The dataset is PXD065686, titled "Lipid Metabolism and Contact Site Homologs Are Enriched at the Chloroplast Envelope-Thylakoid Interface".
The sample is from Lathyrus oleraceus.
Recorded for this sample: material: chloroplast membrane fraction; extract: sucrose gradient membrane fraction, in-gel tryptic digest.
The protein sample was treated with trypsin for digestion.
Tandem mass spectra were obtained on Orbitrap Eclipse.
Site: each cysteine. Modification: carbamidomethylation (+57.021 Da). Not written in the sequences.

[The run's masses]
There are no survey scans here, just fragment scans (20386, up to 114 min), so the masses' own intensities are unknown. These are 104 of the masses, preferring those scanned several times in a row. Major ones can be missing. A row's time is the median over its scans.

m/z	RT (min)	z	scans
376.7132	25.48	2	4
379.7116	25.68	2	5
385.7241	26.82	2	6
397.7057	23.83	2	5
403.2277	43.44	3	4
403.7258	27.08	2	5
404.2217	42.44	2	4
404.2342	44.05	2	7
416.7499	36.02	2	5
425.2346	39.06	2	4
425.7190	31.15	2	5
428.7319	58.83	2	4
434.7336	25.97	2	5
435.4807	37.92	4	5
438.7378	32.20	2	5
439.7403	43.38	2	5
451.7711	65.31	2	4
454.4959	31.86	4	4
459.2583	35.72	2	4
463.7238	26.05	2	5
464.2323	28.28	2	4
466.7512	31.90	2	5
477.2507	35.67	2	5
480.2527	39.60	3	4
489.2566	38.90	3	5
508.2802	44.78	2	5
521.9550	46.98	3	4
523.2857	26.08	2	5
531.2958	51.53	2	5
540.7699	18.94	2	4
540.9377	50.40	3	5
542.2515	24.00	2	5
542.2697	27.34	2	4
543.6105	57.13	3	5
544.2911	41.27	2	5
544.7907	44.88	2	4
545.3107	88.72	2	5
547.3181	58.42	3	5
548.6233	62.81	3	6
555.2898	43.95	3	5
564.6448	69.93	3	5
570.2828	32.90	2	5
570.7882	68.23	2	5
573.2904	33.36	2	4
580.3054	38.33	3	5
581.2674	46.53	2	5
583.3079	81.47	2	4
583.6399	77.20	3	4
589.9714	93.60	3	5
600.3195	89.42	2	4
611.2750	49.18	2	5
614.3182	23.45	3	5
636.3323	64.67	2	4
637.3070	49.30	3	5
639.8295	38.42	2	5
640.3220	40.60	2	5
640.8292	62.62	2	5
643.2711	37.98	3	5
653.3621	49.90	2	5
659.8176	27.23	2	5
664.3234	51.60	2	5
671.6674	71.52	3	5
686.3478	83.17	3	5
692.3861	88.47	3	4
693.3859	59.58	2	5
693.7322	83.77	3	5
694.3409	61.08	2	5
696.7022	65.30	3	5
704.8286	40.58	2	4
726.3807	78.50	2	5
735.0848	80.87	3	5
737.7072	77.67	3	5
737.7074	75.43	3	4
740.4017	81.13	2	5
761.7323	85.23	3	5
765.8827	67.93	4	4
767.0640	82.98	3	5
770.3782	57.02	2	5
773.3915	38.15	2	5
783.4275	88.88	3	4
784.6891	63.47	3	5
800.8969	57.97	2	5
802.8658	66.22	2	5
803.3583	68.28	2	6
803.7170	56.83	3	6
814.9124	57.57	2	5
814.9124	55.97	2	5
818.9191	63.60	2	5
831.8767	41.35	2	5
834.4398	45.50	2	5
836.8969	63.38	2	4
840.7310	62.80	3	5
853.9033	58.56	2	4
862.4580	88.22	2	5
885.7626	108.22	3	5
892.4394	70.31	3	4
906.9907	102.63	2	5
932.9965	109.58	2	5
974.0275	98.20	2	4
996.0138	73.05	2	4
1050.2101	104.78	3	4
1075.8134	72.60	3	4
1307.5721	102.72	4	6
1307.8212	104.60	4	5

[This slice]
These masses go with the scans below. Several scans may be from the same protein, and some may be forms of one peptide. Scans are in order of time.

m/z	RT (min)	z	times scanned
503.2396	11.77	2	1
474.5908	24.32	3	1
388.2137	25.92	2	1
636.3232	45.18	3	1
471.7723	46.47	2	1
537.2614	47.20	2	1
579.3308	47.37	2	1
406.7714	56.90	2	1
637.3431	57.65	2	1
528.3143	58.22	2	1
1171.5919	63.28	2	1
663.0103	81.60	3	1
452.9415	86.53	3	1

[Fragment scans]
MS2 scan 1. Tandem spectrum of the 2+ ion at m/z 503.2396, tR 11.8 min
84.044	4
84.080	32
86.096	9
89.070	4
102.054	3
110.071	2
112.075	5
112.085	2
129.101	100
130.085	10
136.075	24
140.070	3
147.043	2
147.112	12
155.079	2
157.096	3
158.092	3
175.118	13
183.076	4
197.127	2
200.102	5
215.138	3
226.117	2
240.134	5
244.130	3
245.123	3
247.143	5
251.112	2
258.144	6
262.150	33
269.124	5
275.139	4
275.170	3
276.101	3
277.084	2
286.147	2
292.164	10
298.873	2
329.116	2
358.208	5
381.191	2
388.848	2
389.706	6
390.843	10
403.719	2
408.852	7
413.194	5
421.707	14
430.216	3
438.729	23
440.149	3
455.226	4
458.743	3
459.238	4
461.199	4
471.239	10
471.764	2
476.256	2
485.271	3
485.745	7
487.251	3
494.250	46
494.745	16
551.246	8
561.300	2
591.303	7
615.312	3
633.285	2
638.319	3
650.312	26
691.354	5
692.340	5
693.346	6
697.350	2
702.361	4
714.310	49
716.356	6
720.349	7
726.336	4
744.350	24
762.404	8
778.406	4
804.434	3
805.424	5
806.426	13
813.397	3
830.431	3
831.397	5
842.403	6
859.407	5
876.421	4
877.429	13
Leading candidate: YKYEM[+15.9949]QK
How sure: high
Also possible: nothing close
Protein: Translation initiation factor IF-3 (KIW84_040294, A0A9D5APJ7)
Annotated peaks: 84.04: imm E-H2O, 84.08: imm K-NH3, 102.05: imm E, 129.10: y1-H2O, 130.09: y1-NH3, 136.08: imm Y, 147.11: y1, 258.14: y2-NH3, 275.14: b2-NH3, 275.17: y2, 292.16: b2, 358.21: y3-CH4SO, 389.71: y6-CH4SO++, 413.19: y6-NH3++, 421.71: y6++, 440.15: int(YEM[+15.9949]), 455.23: b3, 471.24: parent-CH4SO++, 487.25: y4-CH4SO, 551.25: y4, 650.31: y5-CH4SO, 714.31: y5, 778.41: y6-CH4SO, 842.40: y6

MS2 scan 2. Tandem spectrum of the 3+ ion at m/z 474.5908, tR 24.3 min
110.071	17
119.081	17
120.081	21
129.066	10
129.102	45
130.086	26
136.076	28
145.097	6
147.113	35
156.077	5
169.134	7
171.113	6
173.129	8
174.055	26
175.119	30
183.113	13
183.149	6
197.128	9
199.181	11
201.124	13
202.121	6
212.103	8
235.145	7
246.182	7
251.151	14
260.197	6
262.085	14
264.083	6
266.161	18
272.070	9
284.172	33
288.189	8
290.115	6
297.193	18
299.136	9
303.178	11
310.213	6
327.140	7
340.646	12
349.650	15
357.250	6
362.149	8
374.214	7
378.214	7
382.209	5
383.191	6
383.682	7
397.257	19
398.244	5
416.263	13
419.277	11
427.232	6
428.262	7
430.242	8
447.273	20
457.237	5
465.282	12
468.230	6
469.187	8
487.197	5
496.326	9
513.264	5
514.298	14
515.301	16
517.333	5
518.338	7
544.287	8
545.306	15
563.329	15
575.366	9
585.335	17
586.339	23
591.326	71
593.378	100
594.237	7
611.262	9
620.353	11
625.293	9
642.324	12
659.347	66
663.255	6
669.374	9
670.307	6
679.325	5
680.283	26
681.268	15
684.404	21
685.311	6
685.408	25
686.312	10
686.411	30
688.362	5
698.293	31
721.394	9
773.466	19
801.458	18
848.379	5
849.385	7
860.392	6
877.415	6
Leading candidate: ECKPNSLPVLHK
How sure: fairly high
Also possible: nothing close
Protein: Large ribosomal subunit protein uL24c (RPL24, P11893)
Annotated peaks: 110.07: imm H, 129.10: y1-H2O, 130.09: y1-NH3, 147.11: y1, 262.09: a2, 266.16: y2-H2O, 272.07: b2-H2O, 284.17: y2, 297.19: y5++, 299.14: int(PNS), 310.21: int(LPV), 349.65: b6-H2O++, 397.26: y3, 427.23: int(KPNS), 447.27: int(PVLH), 496.33: y4, 513.26: b9++, 593.38: y5, 611.26: b5-H2O, 698.29: b6-H2O
Further peaks fit a co-eluting peptide: TCVAPLER (2+, m/z 473.24): 175.12: y1, 514.30: y4, 585.34: y5, 642.32: b6, 684.40: y6

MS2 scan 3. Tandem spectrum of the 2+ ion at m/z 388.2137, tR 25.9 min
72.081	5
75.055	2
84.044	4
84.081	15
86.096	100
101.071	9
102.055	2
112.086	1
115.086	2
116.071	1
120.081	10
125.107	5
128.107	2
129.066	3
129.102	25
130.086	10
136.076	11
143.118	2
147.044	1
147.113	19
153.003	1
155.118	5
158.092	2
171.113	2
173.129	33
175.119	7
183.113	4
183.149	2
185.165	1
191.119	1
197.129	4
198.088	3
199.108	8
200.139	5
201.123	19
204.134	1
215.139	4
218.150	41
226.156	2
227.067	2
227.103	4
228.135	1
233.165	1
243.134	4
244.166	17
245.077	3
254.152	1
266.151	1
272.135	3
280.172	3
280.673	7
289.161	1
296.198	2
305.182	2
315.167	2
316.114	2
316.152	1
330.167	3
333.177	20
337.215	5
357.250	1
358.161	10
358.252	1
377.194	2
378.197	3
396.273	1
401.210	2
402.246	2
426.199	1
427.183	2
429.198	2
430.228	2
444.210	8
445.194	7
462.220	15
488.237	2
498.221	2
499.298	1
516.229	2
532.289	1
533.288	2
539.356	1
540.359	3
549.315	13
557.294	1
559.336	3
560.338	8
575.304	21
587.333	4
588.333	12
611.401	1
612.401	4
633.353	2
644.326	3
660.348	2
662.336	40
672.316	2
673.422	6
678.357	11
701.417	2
Leading candidate: LSLEDAK
How sure: fairly high
Also possible: nothing close
Annotated peaks: 84.04: imm E-H2O, 84.08: imm K-NH3, 86.10: imm L/I, 102.06: imm E, 129.10: y1-H2O, 130.09: y1-NH3, 147.11: y1, 173.13: a2, 183.11: b2-H2O, 200.14: y2-H2O, 201.12: b2, 215.14: int(LE-CO), 218.15: y2, 227.07: int(ED-H2O), 243.13: int(LE), 245.08: int(ED), 296.20: b3-H2O, 315.17: y3-H2O, 316.11: int(EDA), 316.15: y3-NH3, 330.17: int(SLE), 333.18: y3, 358.16: int(LED), 429.20: int(LEDA), 444.21: y4-H2O, 445.19: y4-NH3, 462.22: y4, 557.29: y5-H2O, 575.30: y5, 644.33: y6-H2O, 662.34: y6

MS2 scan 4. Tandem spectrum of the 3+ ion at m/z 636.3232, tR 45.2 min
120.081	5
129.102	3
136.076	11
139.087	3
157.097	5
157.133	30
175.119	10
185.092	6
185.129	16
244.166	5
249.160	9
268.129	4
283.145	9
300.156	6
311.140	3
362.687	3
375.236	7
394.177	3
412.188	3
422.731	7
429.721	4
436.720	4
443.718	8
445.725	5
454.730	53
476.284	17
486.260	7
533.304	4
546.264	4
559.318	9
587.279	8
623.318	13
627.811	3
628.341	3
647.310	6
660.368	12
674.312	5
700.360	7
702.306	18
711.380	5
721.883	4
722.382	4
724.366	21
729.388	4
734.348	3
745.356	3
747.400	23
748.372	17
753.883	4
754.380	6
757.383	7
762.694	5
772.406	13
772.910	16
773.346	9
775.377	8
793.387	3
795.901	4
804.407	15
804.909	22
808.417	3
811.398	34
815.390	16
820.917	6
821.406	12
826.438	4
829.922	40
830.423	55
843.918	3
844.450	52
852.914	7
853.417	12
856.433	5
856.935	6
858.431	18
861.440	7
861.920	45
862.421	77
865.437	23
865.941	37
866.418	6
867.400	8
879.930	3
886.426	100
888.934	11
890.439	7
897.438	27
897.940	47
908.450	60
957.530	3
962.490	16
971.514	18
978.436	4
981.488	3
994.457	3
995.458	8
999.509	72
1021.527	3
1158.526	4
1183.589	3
Leading candidate: LADTAREELPSTM[+15.9949]TSIR
How sure: high
Also possible: nothing close
Protein: Uncharacterized protein (KIW84_073813, A0A9D4ZW25)
Annotated peaks: 157.10: int(PS-CO), 157.13: a2, 175.12: y1, 185.09: int(PS), 185.13: b2, 300.16: b3, 362.69: y6++, 375.24: y3, 422.73: y8-CH4SO++, 443.72: b8++, 445.73: y8-H2O++, 454.73: y8++, 476.28: y4, 559.32: y5-CH4SO, 623.32: y5, 628.34: b6, 660.37: y6-CH4SO, 721.88: y13-CH4SO++, 722.38: y13-CH4SO++ isotope, 724.37: y6, 729.39: a7, 747.40: y7-CH4SO, 753.88: y13++, 754.38: y13++ isotope, 757.38: b7, 772.41: y14-CH4SO++, 772.91: y14-CH4SO++ isotope, 793.39: y7-H2O, 804.41: y14++, 804.91: y14++ isotope, 811.40: y7, 829.92: y15-CH4SO++, 830.42: y15-CH4SO++ isotope, 844.45: y8-CH4SO, 852.91: y15-H2O++, 853.42: y15-H2O++ isotope, 858.43: a8, 861.92: y15++, 862.42: y15++ isotope, 865.44: y16-CH4SO++, 865.94: y16-CH4SO++ isotope, 886.43: b8, 890.44: y8-H2O, 897.44: y16++, 897.94: y16++ isotope, 908.45: y8, 957.53: y9-CH4SO, 971.51: a9, 999.51: b9, 1021.53: y9, 1183.59: b11
Further peaks fit a co-eluting peptide: FYTLTTGANER (2+, m/z 636.82): 311.14: b2, 412.19: b3, 546.26: y5, 647.31: y6, 861.44: y8, 962.49: y9

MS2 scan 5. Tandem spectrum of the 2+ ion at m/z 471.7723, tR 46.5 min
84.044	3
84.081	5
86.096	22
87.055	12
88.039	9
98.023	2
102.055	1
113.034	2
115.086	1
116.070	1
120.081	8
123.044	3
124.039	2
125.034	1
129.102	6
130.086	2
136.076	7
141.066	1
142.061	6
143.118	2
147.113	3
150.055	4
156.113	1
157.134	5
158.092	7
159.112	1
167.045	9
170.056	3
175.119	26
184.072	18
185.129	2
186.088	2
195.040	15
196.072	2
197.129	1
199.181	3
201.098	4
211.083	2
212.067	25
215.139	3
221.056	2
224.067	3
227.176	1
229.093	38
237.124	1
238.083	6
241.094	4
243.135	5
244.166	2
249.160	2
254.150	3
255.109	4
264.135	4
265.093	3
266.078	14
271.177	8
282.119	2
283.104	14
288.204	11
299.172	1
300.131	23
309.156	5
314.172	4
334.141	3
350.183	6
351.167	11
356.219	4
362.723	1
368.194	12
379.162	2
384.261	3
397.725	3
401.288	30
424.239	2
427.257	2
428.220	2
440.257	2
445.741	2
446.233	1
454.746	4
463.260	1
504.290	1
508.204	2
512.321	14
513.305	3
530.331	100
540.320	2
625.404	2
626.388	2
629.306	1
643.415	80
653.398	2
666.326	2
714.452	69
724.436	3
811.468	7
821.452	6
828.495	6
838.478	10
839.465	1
Leading candidate: NNAIELIR
How sure: high
Also possible: nothing close
Protein: Translation initiation factor IF-3 (KIW84_040294, A0A9D5APJ7)
Annotated peaks: 84.04: imm E-H2O, 86.10: imm L/I, 87.06: a1, 102.06: imm E, 157.13: int(AI-CO), 158.09: y1-NH3, 175.12: y1, 185.13: int(AI), 186.09: int(NA), 199.18: int(LI-CO), 201.10: a2, 211.08: b2-H2O, 212.07: b2-NH3, 215.14: int(IE-CO), 227.18: int(LI), 229.09: b2, 243.14: int(IE), 271.18: y2-NH3, 282.12: b3-H2O, 283.10: b3-NH3, 288.20: y2, 299.17: int(NAI), 300.13: b3, 314.17: int(AIE), 356.22: int(IEL), 384.26: y3-NH3, 401.29: y3, 427.26: int(AIEL), 463.26: parent-NH3++, 512.32: y4-H2O, 513.31: y4-NH3, 530.33: y4, 625.40: y5-H2O, 626.39: y5-NH3, 643.42: y5, 714.45: y6, 811.47: y7-NH3, 828.50: y7

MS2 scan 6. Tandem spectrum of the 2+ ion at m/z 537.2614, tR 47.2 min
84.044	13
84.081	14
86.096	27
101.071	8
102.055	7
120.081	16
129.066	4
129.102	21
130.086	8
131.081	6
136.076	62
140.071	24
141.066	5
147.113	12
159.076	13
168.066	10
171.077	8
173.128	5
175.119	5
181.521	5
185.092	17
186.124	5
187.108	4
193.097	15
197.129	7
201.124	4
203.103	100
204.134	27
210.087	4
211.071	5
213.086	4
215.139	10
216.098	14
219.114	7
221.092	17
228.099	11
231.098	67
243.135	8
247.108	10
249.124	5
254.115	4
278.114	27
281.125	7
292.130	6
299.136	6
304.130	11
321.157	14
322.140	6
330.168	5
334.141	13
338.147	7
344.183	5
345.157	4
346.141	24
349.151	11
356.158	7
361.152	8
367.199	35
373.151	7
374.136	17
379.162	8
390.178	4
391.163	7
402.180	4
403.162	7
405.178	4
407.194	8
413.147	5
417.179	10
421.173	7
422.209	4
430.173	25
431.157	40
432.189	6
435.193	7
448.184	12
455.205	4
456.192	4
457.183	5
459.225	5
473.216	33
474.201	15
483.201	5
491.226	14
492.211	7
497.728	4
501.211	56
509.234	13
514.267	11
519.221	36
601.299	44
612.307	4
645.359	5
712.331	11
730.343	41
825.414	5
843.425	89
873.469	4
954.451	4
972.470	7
Leading candidate: TELESFYGK
How sure: high
Also possible: nothing close
Protein: Aldehyde dehydrogenase (KIW84_061168, A0A9D4W286)
Annotated peaks: 84.04: imm E-H2O, 84.08: imm K-NH3, 86.10: imm L/I, 102.06: imm E, 120.08: imm F, 129.10: y1-H2O, 130.09: y1-NH3, 136.08: imm Y, 147.11: y1, 186.12: y2-H2O, 187.11: y2-NH3, 193.10: int(YG-CO), 203.10: a2, 204.13: y2, 213.09: b2-H2O, 215.14: int(EL-CO), 221.09: int(YG), 231.10: b2, 243.14: int(EL), 249.12: y4-NH3++, 330.17: int(LES), 344.18: b3, 367.20: y3, 514.27: y4, 601.30: y5, 712.33: y6-H2O, 730.34: y6, 825.41: y7-H2O, 843.43: y7, 954.45: y8-H2O, 972.47: y8

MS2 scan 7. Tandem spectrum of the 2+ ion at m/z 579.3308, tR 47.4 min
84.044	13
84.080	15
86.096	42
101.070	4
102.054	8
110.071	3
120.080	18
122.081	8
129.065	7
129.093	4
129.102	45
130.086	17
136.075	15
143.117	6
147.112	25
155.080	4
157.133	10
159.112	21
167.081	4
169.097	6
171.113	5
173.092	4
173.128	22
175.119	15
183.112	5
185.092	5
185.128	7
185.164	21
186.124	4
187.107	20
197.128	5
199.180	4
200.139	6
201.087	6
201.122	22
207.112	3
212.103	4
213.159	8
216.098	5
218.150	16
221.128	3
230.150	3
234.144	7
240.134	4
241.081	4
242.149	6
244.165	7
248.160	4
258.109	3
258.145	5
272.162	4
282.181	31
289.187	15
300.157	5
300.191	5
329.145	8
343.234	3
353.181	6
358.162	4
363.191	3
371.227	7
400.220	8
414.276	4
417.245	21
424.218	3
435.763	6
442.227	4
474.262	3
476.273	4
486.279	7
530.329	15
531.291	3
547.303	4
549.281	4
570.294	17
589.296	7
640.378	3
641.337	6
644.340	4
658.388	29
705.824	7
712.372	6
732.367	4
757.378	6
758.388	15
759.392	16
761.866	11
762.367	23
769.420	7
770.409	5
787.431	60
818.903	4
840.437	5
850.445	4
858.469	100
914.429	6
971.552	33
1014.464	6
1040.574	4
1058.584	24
Leading candidate: VSLAEQIQAAK
How sure: high
Also possible: nothing close
Protein: Nuclease associated modular domain-containing protein (KIW84_072495, A0A9D4ZV72)
Annotated peaks: 84.04: imm E-H2O, 84.08: imm K-NH3, 86.10: imm L/I, 101.07: imm Q, 102.05: imm E, 129.10: y1-H2O, 130.09: y1-NH3, 147.11: y1, 157.13: int(LA-CO), 159.11: a2, 169.10: b2-H2O, 173.09: int(AE-CO), 185.13: int(LA), 187.11: b2, 200.14: y2-H2O, 201.09: int(AE), 201.12: y2-NH3, 218.15: y2, 242.15: int(QI), 258.11: int(EQ), 272.16: y3-NH3, 282.18: b3-H2O, 289.19: y3, 300.19: b3, 329.15: int(AEQ), 343.23: a4, 371.23: b4, 400.22: y4-NH3, 417.25: y4, 442.23: int(LAEQ), 486.28: y9++, 530.33: y5, 658.39: y6, 769.42: y7-H2O, 770.41: y7-NH3, 787.43: y7, 858.47: y8, 971.55: y9, 1040.57: y10-H2O, 1058.58: y10

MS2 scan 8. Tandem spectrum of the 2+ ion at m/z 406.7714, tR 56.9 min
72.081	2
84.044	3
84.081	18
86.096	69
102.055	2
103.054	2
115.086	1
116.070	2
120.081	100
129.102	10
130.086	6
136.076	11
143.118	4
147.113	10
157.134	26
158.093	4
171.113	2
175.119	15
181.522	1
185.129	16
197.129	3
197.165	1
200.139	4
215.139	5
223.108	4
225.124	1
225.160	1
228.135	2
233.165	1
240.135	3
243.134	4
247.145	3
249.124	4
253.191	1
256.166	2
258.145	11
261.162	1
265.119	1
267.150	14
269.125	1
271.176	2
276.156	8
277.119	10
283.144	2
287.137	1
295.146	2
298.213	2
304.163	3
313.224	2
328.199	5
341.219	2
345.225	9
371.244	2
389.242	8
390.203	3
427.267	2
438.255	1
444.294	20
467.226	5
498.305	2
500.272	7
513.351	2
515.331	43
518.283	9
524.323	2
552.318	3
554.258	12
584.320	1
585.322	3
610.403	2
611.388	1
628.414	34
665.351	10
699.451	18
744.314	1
Leading candidate: LAIAVGIR
How sure: high
Also possible: nothing close
Protein: Ribulose-1,5 bisphosphate carboxylase/oxygenase large subunit N-methyltransferase, chloroplastic (RBCMT, Q43088)
Annotated peaks: 72.08: imm V, 86.10: imm L/I, 143.12: int(AV-CO), 157.13: a2, 158.09: y1-NH3, 171.11: int(AV), 175.12: y1, 185.13: b2, 228.14: int(AVG), 256.17: int(AIA), 271.18: y2-NH3, 298.21: b3, 328.20: y3-NH3, 341.22: int(IAVG), 345.23: y3, 427.27: y4-NH3, 444.29: y4, 498.31: y5-NH3, 515.33: y5, 611.39: y6-NH3, 628.41: y6, 699.45: y7

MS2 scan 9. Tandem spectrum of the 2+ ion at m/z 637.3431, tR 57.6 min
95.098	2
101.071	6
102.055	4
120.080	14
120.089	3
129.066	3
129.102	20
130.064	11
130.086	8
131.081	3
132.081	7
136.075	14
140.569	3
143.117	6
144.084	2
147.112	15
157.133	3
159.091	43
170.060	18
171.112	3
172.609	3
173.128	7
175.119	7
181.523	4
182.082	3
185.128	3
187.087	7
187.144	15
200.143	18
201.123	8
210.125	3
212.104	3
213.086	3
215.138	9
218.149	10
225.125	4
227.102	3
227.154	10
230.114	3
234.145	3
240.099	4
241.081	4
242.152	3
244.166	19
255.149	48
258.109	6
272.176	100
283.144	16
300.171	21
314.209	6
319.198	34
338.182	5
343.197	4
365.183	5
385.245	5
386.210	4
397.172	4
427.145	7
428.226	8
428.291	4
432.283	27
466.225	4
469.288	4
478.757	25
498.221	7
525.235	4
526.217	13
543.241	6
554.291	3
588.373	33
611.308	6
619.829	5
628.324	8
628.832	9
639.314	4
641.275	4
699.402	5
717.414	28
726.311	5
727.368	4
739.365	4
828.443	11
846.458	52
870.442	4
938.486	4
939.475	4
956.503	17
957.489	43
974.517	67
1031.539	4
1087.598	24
Leading candidate: WLQEEGVITAK
How sure: high
Also possible: nothing close
Protein: Ribulose-1,5 bisphosphate carboxylase/oxygenase large subunit N-methyltransferase, chloroplastic (RBCMT, Q43088)
Annotated peaks: 101.07: imm Q, 102.06: imm E, 129.10: y1-H2O, 130.09: y1-NH3, 147.11: y1, 159.09: imm W, 187.14: int(IT-CO), 201.12: y2-NH3, 215.14: int(IT), 218.15: y2, 230.11: int(QE-CO), 240.10: int(QE-H2O), 242.15: int(LQ), 258.11: int(QE), 272.18: a2, 300.17: b2, 314.21: int(VIT), 319.20: y3, 385.25: int(VITA), 428.23: b3, 432.28: y4, 478.76: y9-H2O++, 588.37: y6, 628.83: parent-NH3++, 699.40: y7-H2O, 717.41: y7, 726.31: b6-NH3, 828.44: y8-H2O, 846.46: y8, 956.50: y9-H2O, 957.49: y9-NH3, 974.52: y9, 1087.60: y10

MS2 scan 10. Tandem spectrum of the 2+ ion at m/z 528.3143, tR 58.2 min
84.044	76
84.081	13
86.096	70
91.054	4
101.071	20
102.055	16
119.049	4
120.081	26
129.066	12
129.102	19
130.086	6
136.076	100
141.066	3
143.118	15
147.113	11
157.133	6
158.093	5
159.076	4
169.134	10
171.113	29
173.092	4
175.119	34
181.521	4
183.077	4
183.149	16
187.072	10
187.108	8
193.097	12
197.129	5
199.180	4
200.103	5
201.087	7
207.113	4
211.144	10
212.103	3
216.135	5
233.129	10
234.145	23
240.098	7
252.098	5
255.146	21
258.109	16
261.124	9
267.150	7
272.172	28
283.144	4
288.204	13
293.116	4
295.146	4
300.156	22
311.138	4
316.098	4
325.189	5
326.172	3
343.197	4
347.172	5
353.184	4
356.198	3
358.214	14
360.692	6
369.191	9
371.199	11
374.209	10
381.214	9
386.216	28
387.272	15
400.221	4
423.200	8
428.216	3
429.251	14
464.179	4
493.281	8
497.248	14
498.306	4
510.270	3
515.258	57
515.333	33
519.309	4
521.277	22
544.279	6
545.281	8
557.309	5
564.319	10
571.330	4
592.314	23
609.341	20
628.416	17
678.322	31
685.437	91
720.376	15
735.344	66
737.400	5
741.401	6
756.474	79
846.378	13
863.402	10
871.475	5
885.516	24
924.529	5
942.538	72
Leading candidate: LGEAGLQVLR
How sure: high
Also possible: nothing close
Protein: D-3-phosphoglycerate dehydrogenase (KIW84_076834, A0A9D4VZB7)
Annotated peaks: 84.04: imm E-H2O, 86.10: imm L/I, 101.07: imm Q, 102.06: imm E, 143.12: a2, 158.09: y1-NH3, 171.11: b2, 175.12: y1, 240.10: int(GEA-H2O), 258.11: int(GEA), 288.20: y2, 300.16: b3, 353.18: b4-H2O, 387.27: y3, 400.22: a5, 428.22: b5, 498.31: y4-NH3, 515.33: y4, 519.31: parent-H2O++, 628.42: y5, 685.44: y6, 756.47: y7, 885.52: y8, 924.53: y9-H2O, 942.54: y9

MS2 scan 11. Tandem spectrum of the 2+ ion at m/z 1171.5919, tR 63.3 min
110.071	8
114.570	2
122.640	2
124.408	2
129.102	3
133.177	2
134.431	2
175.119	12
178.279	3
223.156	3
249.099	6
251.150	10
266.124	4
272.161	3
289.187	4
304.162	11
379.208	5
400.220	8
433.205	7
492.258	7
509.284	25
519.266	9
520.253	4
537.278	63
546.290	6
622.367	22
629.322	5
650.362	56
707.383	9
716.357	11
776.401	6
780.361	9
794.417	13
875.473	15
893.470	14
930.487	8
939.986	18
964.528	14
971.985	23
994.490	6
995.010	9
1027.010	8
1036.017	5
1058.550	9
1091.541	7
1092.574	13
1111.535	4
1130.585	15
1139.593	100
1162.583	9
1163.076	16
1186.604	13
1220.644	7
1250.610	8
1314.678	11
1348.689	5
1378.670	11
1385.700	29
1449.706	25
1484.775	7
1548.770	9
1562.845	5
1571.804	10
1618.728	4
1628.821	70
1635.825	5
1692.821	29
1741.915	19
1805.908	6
Leading candidate: TGIQHIGSVAQQQTLSM[+15.9949]IEER
How sure: high
Also possible: nothing close
Protein: Uncharacterized protein (KIW84_073813, A0A9D4ZW25)
Annotated peaks: 110.07: imm H, 175.12: y1, 223.16: int(HI-CO), 251.15: int(HI), 266.12: int(QH), 272.16: b3, 304.16: y2, 379.21: int(IQH), 400.22: b4, 433.21: y3, 509.28: a5, 519.27: b5-H2O, 520.25: b5-NH3, 537.28: b5, 546.29: y4, 622.37: a6, 629.32: y5-CH4SO, 650.36: b6, 707.38: b7, 716.36: y6-CH4SO, 776.40: b8-H2O, 780.36: y6, 794.42: b8, 875.47: b9-H2O, 930.49: y8-CH4SO, 939.99: y17-CH4SO++, 964.53: b10, 971.99: y17++, 994.49: y8, 1027.01: y18-H2O++, 1036.02: y18++, 1058.55: y9-CH4SO, 1092.57: b11, 1139.59: parent-CH4SO++, 1162.58: parent-H2O++, 1163.08: parent-NH3++, 1186.60: y10-CH4SO, 1220.64: b12, 1250.61: y10, 1348.69: b13, 1378.67: y11, 1385.70: y12-CH4SO, 1449.71: y12, 1484.78: y13-CH4SO, 1548.77: y13, 1562.85: b15, 1571.80: y14-CH4SO, 1628.82: y15-CH4SO, 1635.83: y14, 1692.82: y15, 1741.92: y16-CH4SO, 1805.91: y16

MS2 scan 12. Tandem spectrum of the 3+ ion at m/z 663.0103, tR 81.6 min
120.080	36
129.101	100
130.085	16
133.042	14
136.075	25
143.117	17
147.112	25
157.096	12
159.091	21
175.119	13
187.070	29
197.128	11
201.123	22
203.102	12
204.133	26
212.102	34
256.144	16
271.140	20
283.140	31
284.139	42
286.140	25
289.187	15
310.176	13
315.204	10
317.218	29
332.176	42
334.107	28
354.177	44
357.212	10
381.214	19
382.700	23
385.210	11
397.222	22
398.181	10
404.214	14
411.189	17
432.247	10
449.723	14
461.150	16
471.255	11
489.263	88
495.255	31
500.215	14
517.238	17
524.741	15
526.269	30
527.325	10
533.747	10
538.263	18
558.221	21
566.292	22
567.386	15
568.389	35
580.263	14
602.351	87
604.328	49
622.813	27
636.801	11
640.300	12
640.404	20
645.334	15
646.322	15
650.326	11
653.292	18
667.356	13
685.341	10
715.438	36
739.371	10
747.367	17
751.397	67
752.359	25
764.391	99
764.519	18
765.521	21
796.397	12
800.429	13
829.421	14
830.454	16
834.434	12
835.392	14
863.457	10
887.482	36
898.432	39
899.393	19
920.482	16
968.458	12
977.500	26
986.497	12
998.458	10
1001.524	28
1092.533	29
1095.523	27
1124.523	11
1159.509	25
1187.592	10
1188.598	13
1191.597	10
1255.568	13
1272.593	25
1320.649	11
Leading candidate: LKDLGLCGENGDILGDLGK
How sure: high
Also possible: nothing close
Protein: Ribulose-1,5 bisphosphate carboxylase/oxygenase large subunit N-methyltransferase, chloroplastic (RBCMT, Q43088)
Annotated peaks: 129.10: y1-H2O, 130.09: y1-NH3, 133.04: imm C(cam), 147.11: y1, 204.13: y2, 286.14: int(DLG), 317.22: y3, 357.21: b3, 432.25: y4, 471.26: y5-H2O, 489.26: y5, 527.33: b5, 602.35: y6, 636.80: b12++, 640.40: b6, 715.44: y7, 800.43: b7, 830.45: y8, 887.48: y9, 986.50: b9, 1001.52: y10, 1187.59: y12, 1188.60: y12 isotope, 1255.57: b12-NH3, 1272.59: b12

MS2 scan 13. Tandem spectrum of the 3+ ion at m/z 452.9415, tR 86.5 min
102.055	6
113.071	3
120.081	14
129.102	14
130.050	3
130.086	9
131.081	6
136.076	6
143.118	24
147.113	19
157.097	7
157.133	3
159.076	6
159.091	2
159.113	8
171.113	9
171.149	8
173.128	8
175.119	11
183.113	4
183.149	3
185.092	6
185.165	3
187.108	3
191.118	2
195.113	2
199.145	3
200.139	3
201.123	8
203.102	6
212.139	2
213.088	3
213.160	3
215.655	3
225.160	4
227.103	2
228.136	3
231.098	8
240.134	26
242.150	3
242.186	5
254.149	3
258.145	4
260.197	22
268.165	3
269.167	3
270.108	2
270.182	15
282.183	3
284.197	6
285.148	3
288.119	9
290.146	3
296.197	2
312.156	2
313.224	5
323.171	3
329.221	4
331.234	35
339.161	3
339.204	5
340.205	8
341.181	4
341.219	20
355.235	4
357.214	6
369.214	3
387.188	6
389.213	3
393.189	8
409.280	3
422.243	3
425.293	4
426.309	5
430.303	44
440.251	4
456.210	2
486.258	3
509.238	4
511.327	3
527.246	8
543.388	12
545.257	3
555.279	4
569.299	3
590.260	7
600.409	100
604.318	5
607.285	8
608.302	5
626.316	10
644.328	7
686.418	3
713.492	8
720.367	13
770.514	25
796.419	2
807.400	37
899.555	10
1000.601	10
Leading candidate: ASVVTEGLGLVALK
How sure: high
Also possible: nothing close
Protein: Ribulose-1,5 bisphosphate carboxylase/oxygenase large subunit N-methyltransferase, chloroplastic (RBCMT, Q43088)
Annotated peaks: 102.06: imm E, 129.10: y1-H2O, 130.09: y1-NH3, 131.08: a2, 143.12: int(GL-CO), 147.11: y1, 159.08: b2, 159.11: int(SV-CO), 171.11: int(GL), 171.15: int(VV-CO), 173.13: int(VT-CO), 183.11: int(VT-H2O), 185.17: int(LV-CO), 187.11: int(SV), 199.15: int(VV), 201.12: int(VT), 203.10: int(TE-CO), 213.09: int(TE-H2O), 213.16: int(LV), 215.66: y4++, 228.14: int(GLG), 231.10: int(TE), 240.13: b3-H2O, 242.19: y2-H2O, 258.15: b3, 260.20: y2, 270.11: int(TEG-H2O), 270.18: int(GLV), 284.20: int(LGL), 288.12: int(TEG), 313.22: y3-H2O, 329.22: a4, 331.23: y3, 339.20: b4-H2O, 341.22: int(GLGL), 357.21: b4, 387.19: int(VTEG), 430.30: y4, 440.25: b5-H2O, 543.39: y5, 569.30: b6-H2O, 600.41: y6, 626.32: b7-H2O, 644.33: b7, 713.49: y7, 770.51: y8, 796.42: b9-H2O, 899.56: y9, 1000.60: y10

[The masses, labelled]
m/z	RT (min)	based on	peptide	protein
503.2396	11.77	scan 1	YKYEM[+15.9949]QK	Translation initiation factor IF-3 (A0A9D5APJ7)
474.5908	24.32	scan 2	ECKPNSLPVLHK	RPL24
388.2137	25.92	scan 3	LSLEDAK	-
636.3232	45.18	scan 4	LADTAREELPSTM[+15.9949]TSIR	Uncharacterized protein (A0A9D4ZW25)
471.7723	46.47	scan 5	NNAIELIR	Translation initiation factor IF-3 (A0A9D5APJ7)
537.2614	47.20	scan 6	TELESFYGK	Aldehyde dehydrogenase (A0A9D4W286)
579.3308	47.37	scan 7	VSLAEQIQAAK	Nuclease associated modular domain-containing protein (A0A9D4ZV72)
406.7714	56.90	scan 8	LAIAVGIR	RBCMT
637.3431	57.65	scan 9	WLQEEGVITAK	RBCMT
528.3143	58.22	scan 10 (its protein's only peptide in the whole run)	LGEAGLQVLR	D-3-phosphoglycerate dehydrogenase (A0A9D4VZB7) (rests on one peptide)
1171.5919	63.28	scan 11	TGIQHIGSVAQQQTLSM[+15.9949]IEER	Uncharacterized protein (A0A9D4ZW25)
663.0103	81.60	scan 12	LKDLGLCGENGDILGDLGK	RBCMT
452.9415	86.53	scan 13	ASVVTEGLGLVALK	RBCMT

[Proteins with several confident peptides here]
- Scans 1 and 5: 2 peptides of Translation initiation factor IF-3 (KIW84_040294, A0A9D5APJ7). These scans cover residues 132-138 and 200-207 of its 261 residues.
- Scans 4 and 11: 2 peptides of Uncharacterized protein (KIW84_073813, A0A9D4ZW25). These scans cover residues 137-153 and 189-209 of its 257 residues.
- Scans 8, 9, 12 and 13: 4 peptides of Ribulose-1,5 bisphosphate carboxylase/oxygenase large subunit N-methyltransferase, chloroplastic (RBCMT, Q43088). These scans cover residues 60-70, 75-88, 430-437 and 469-487 of its 489 residues.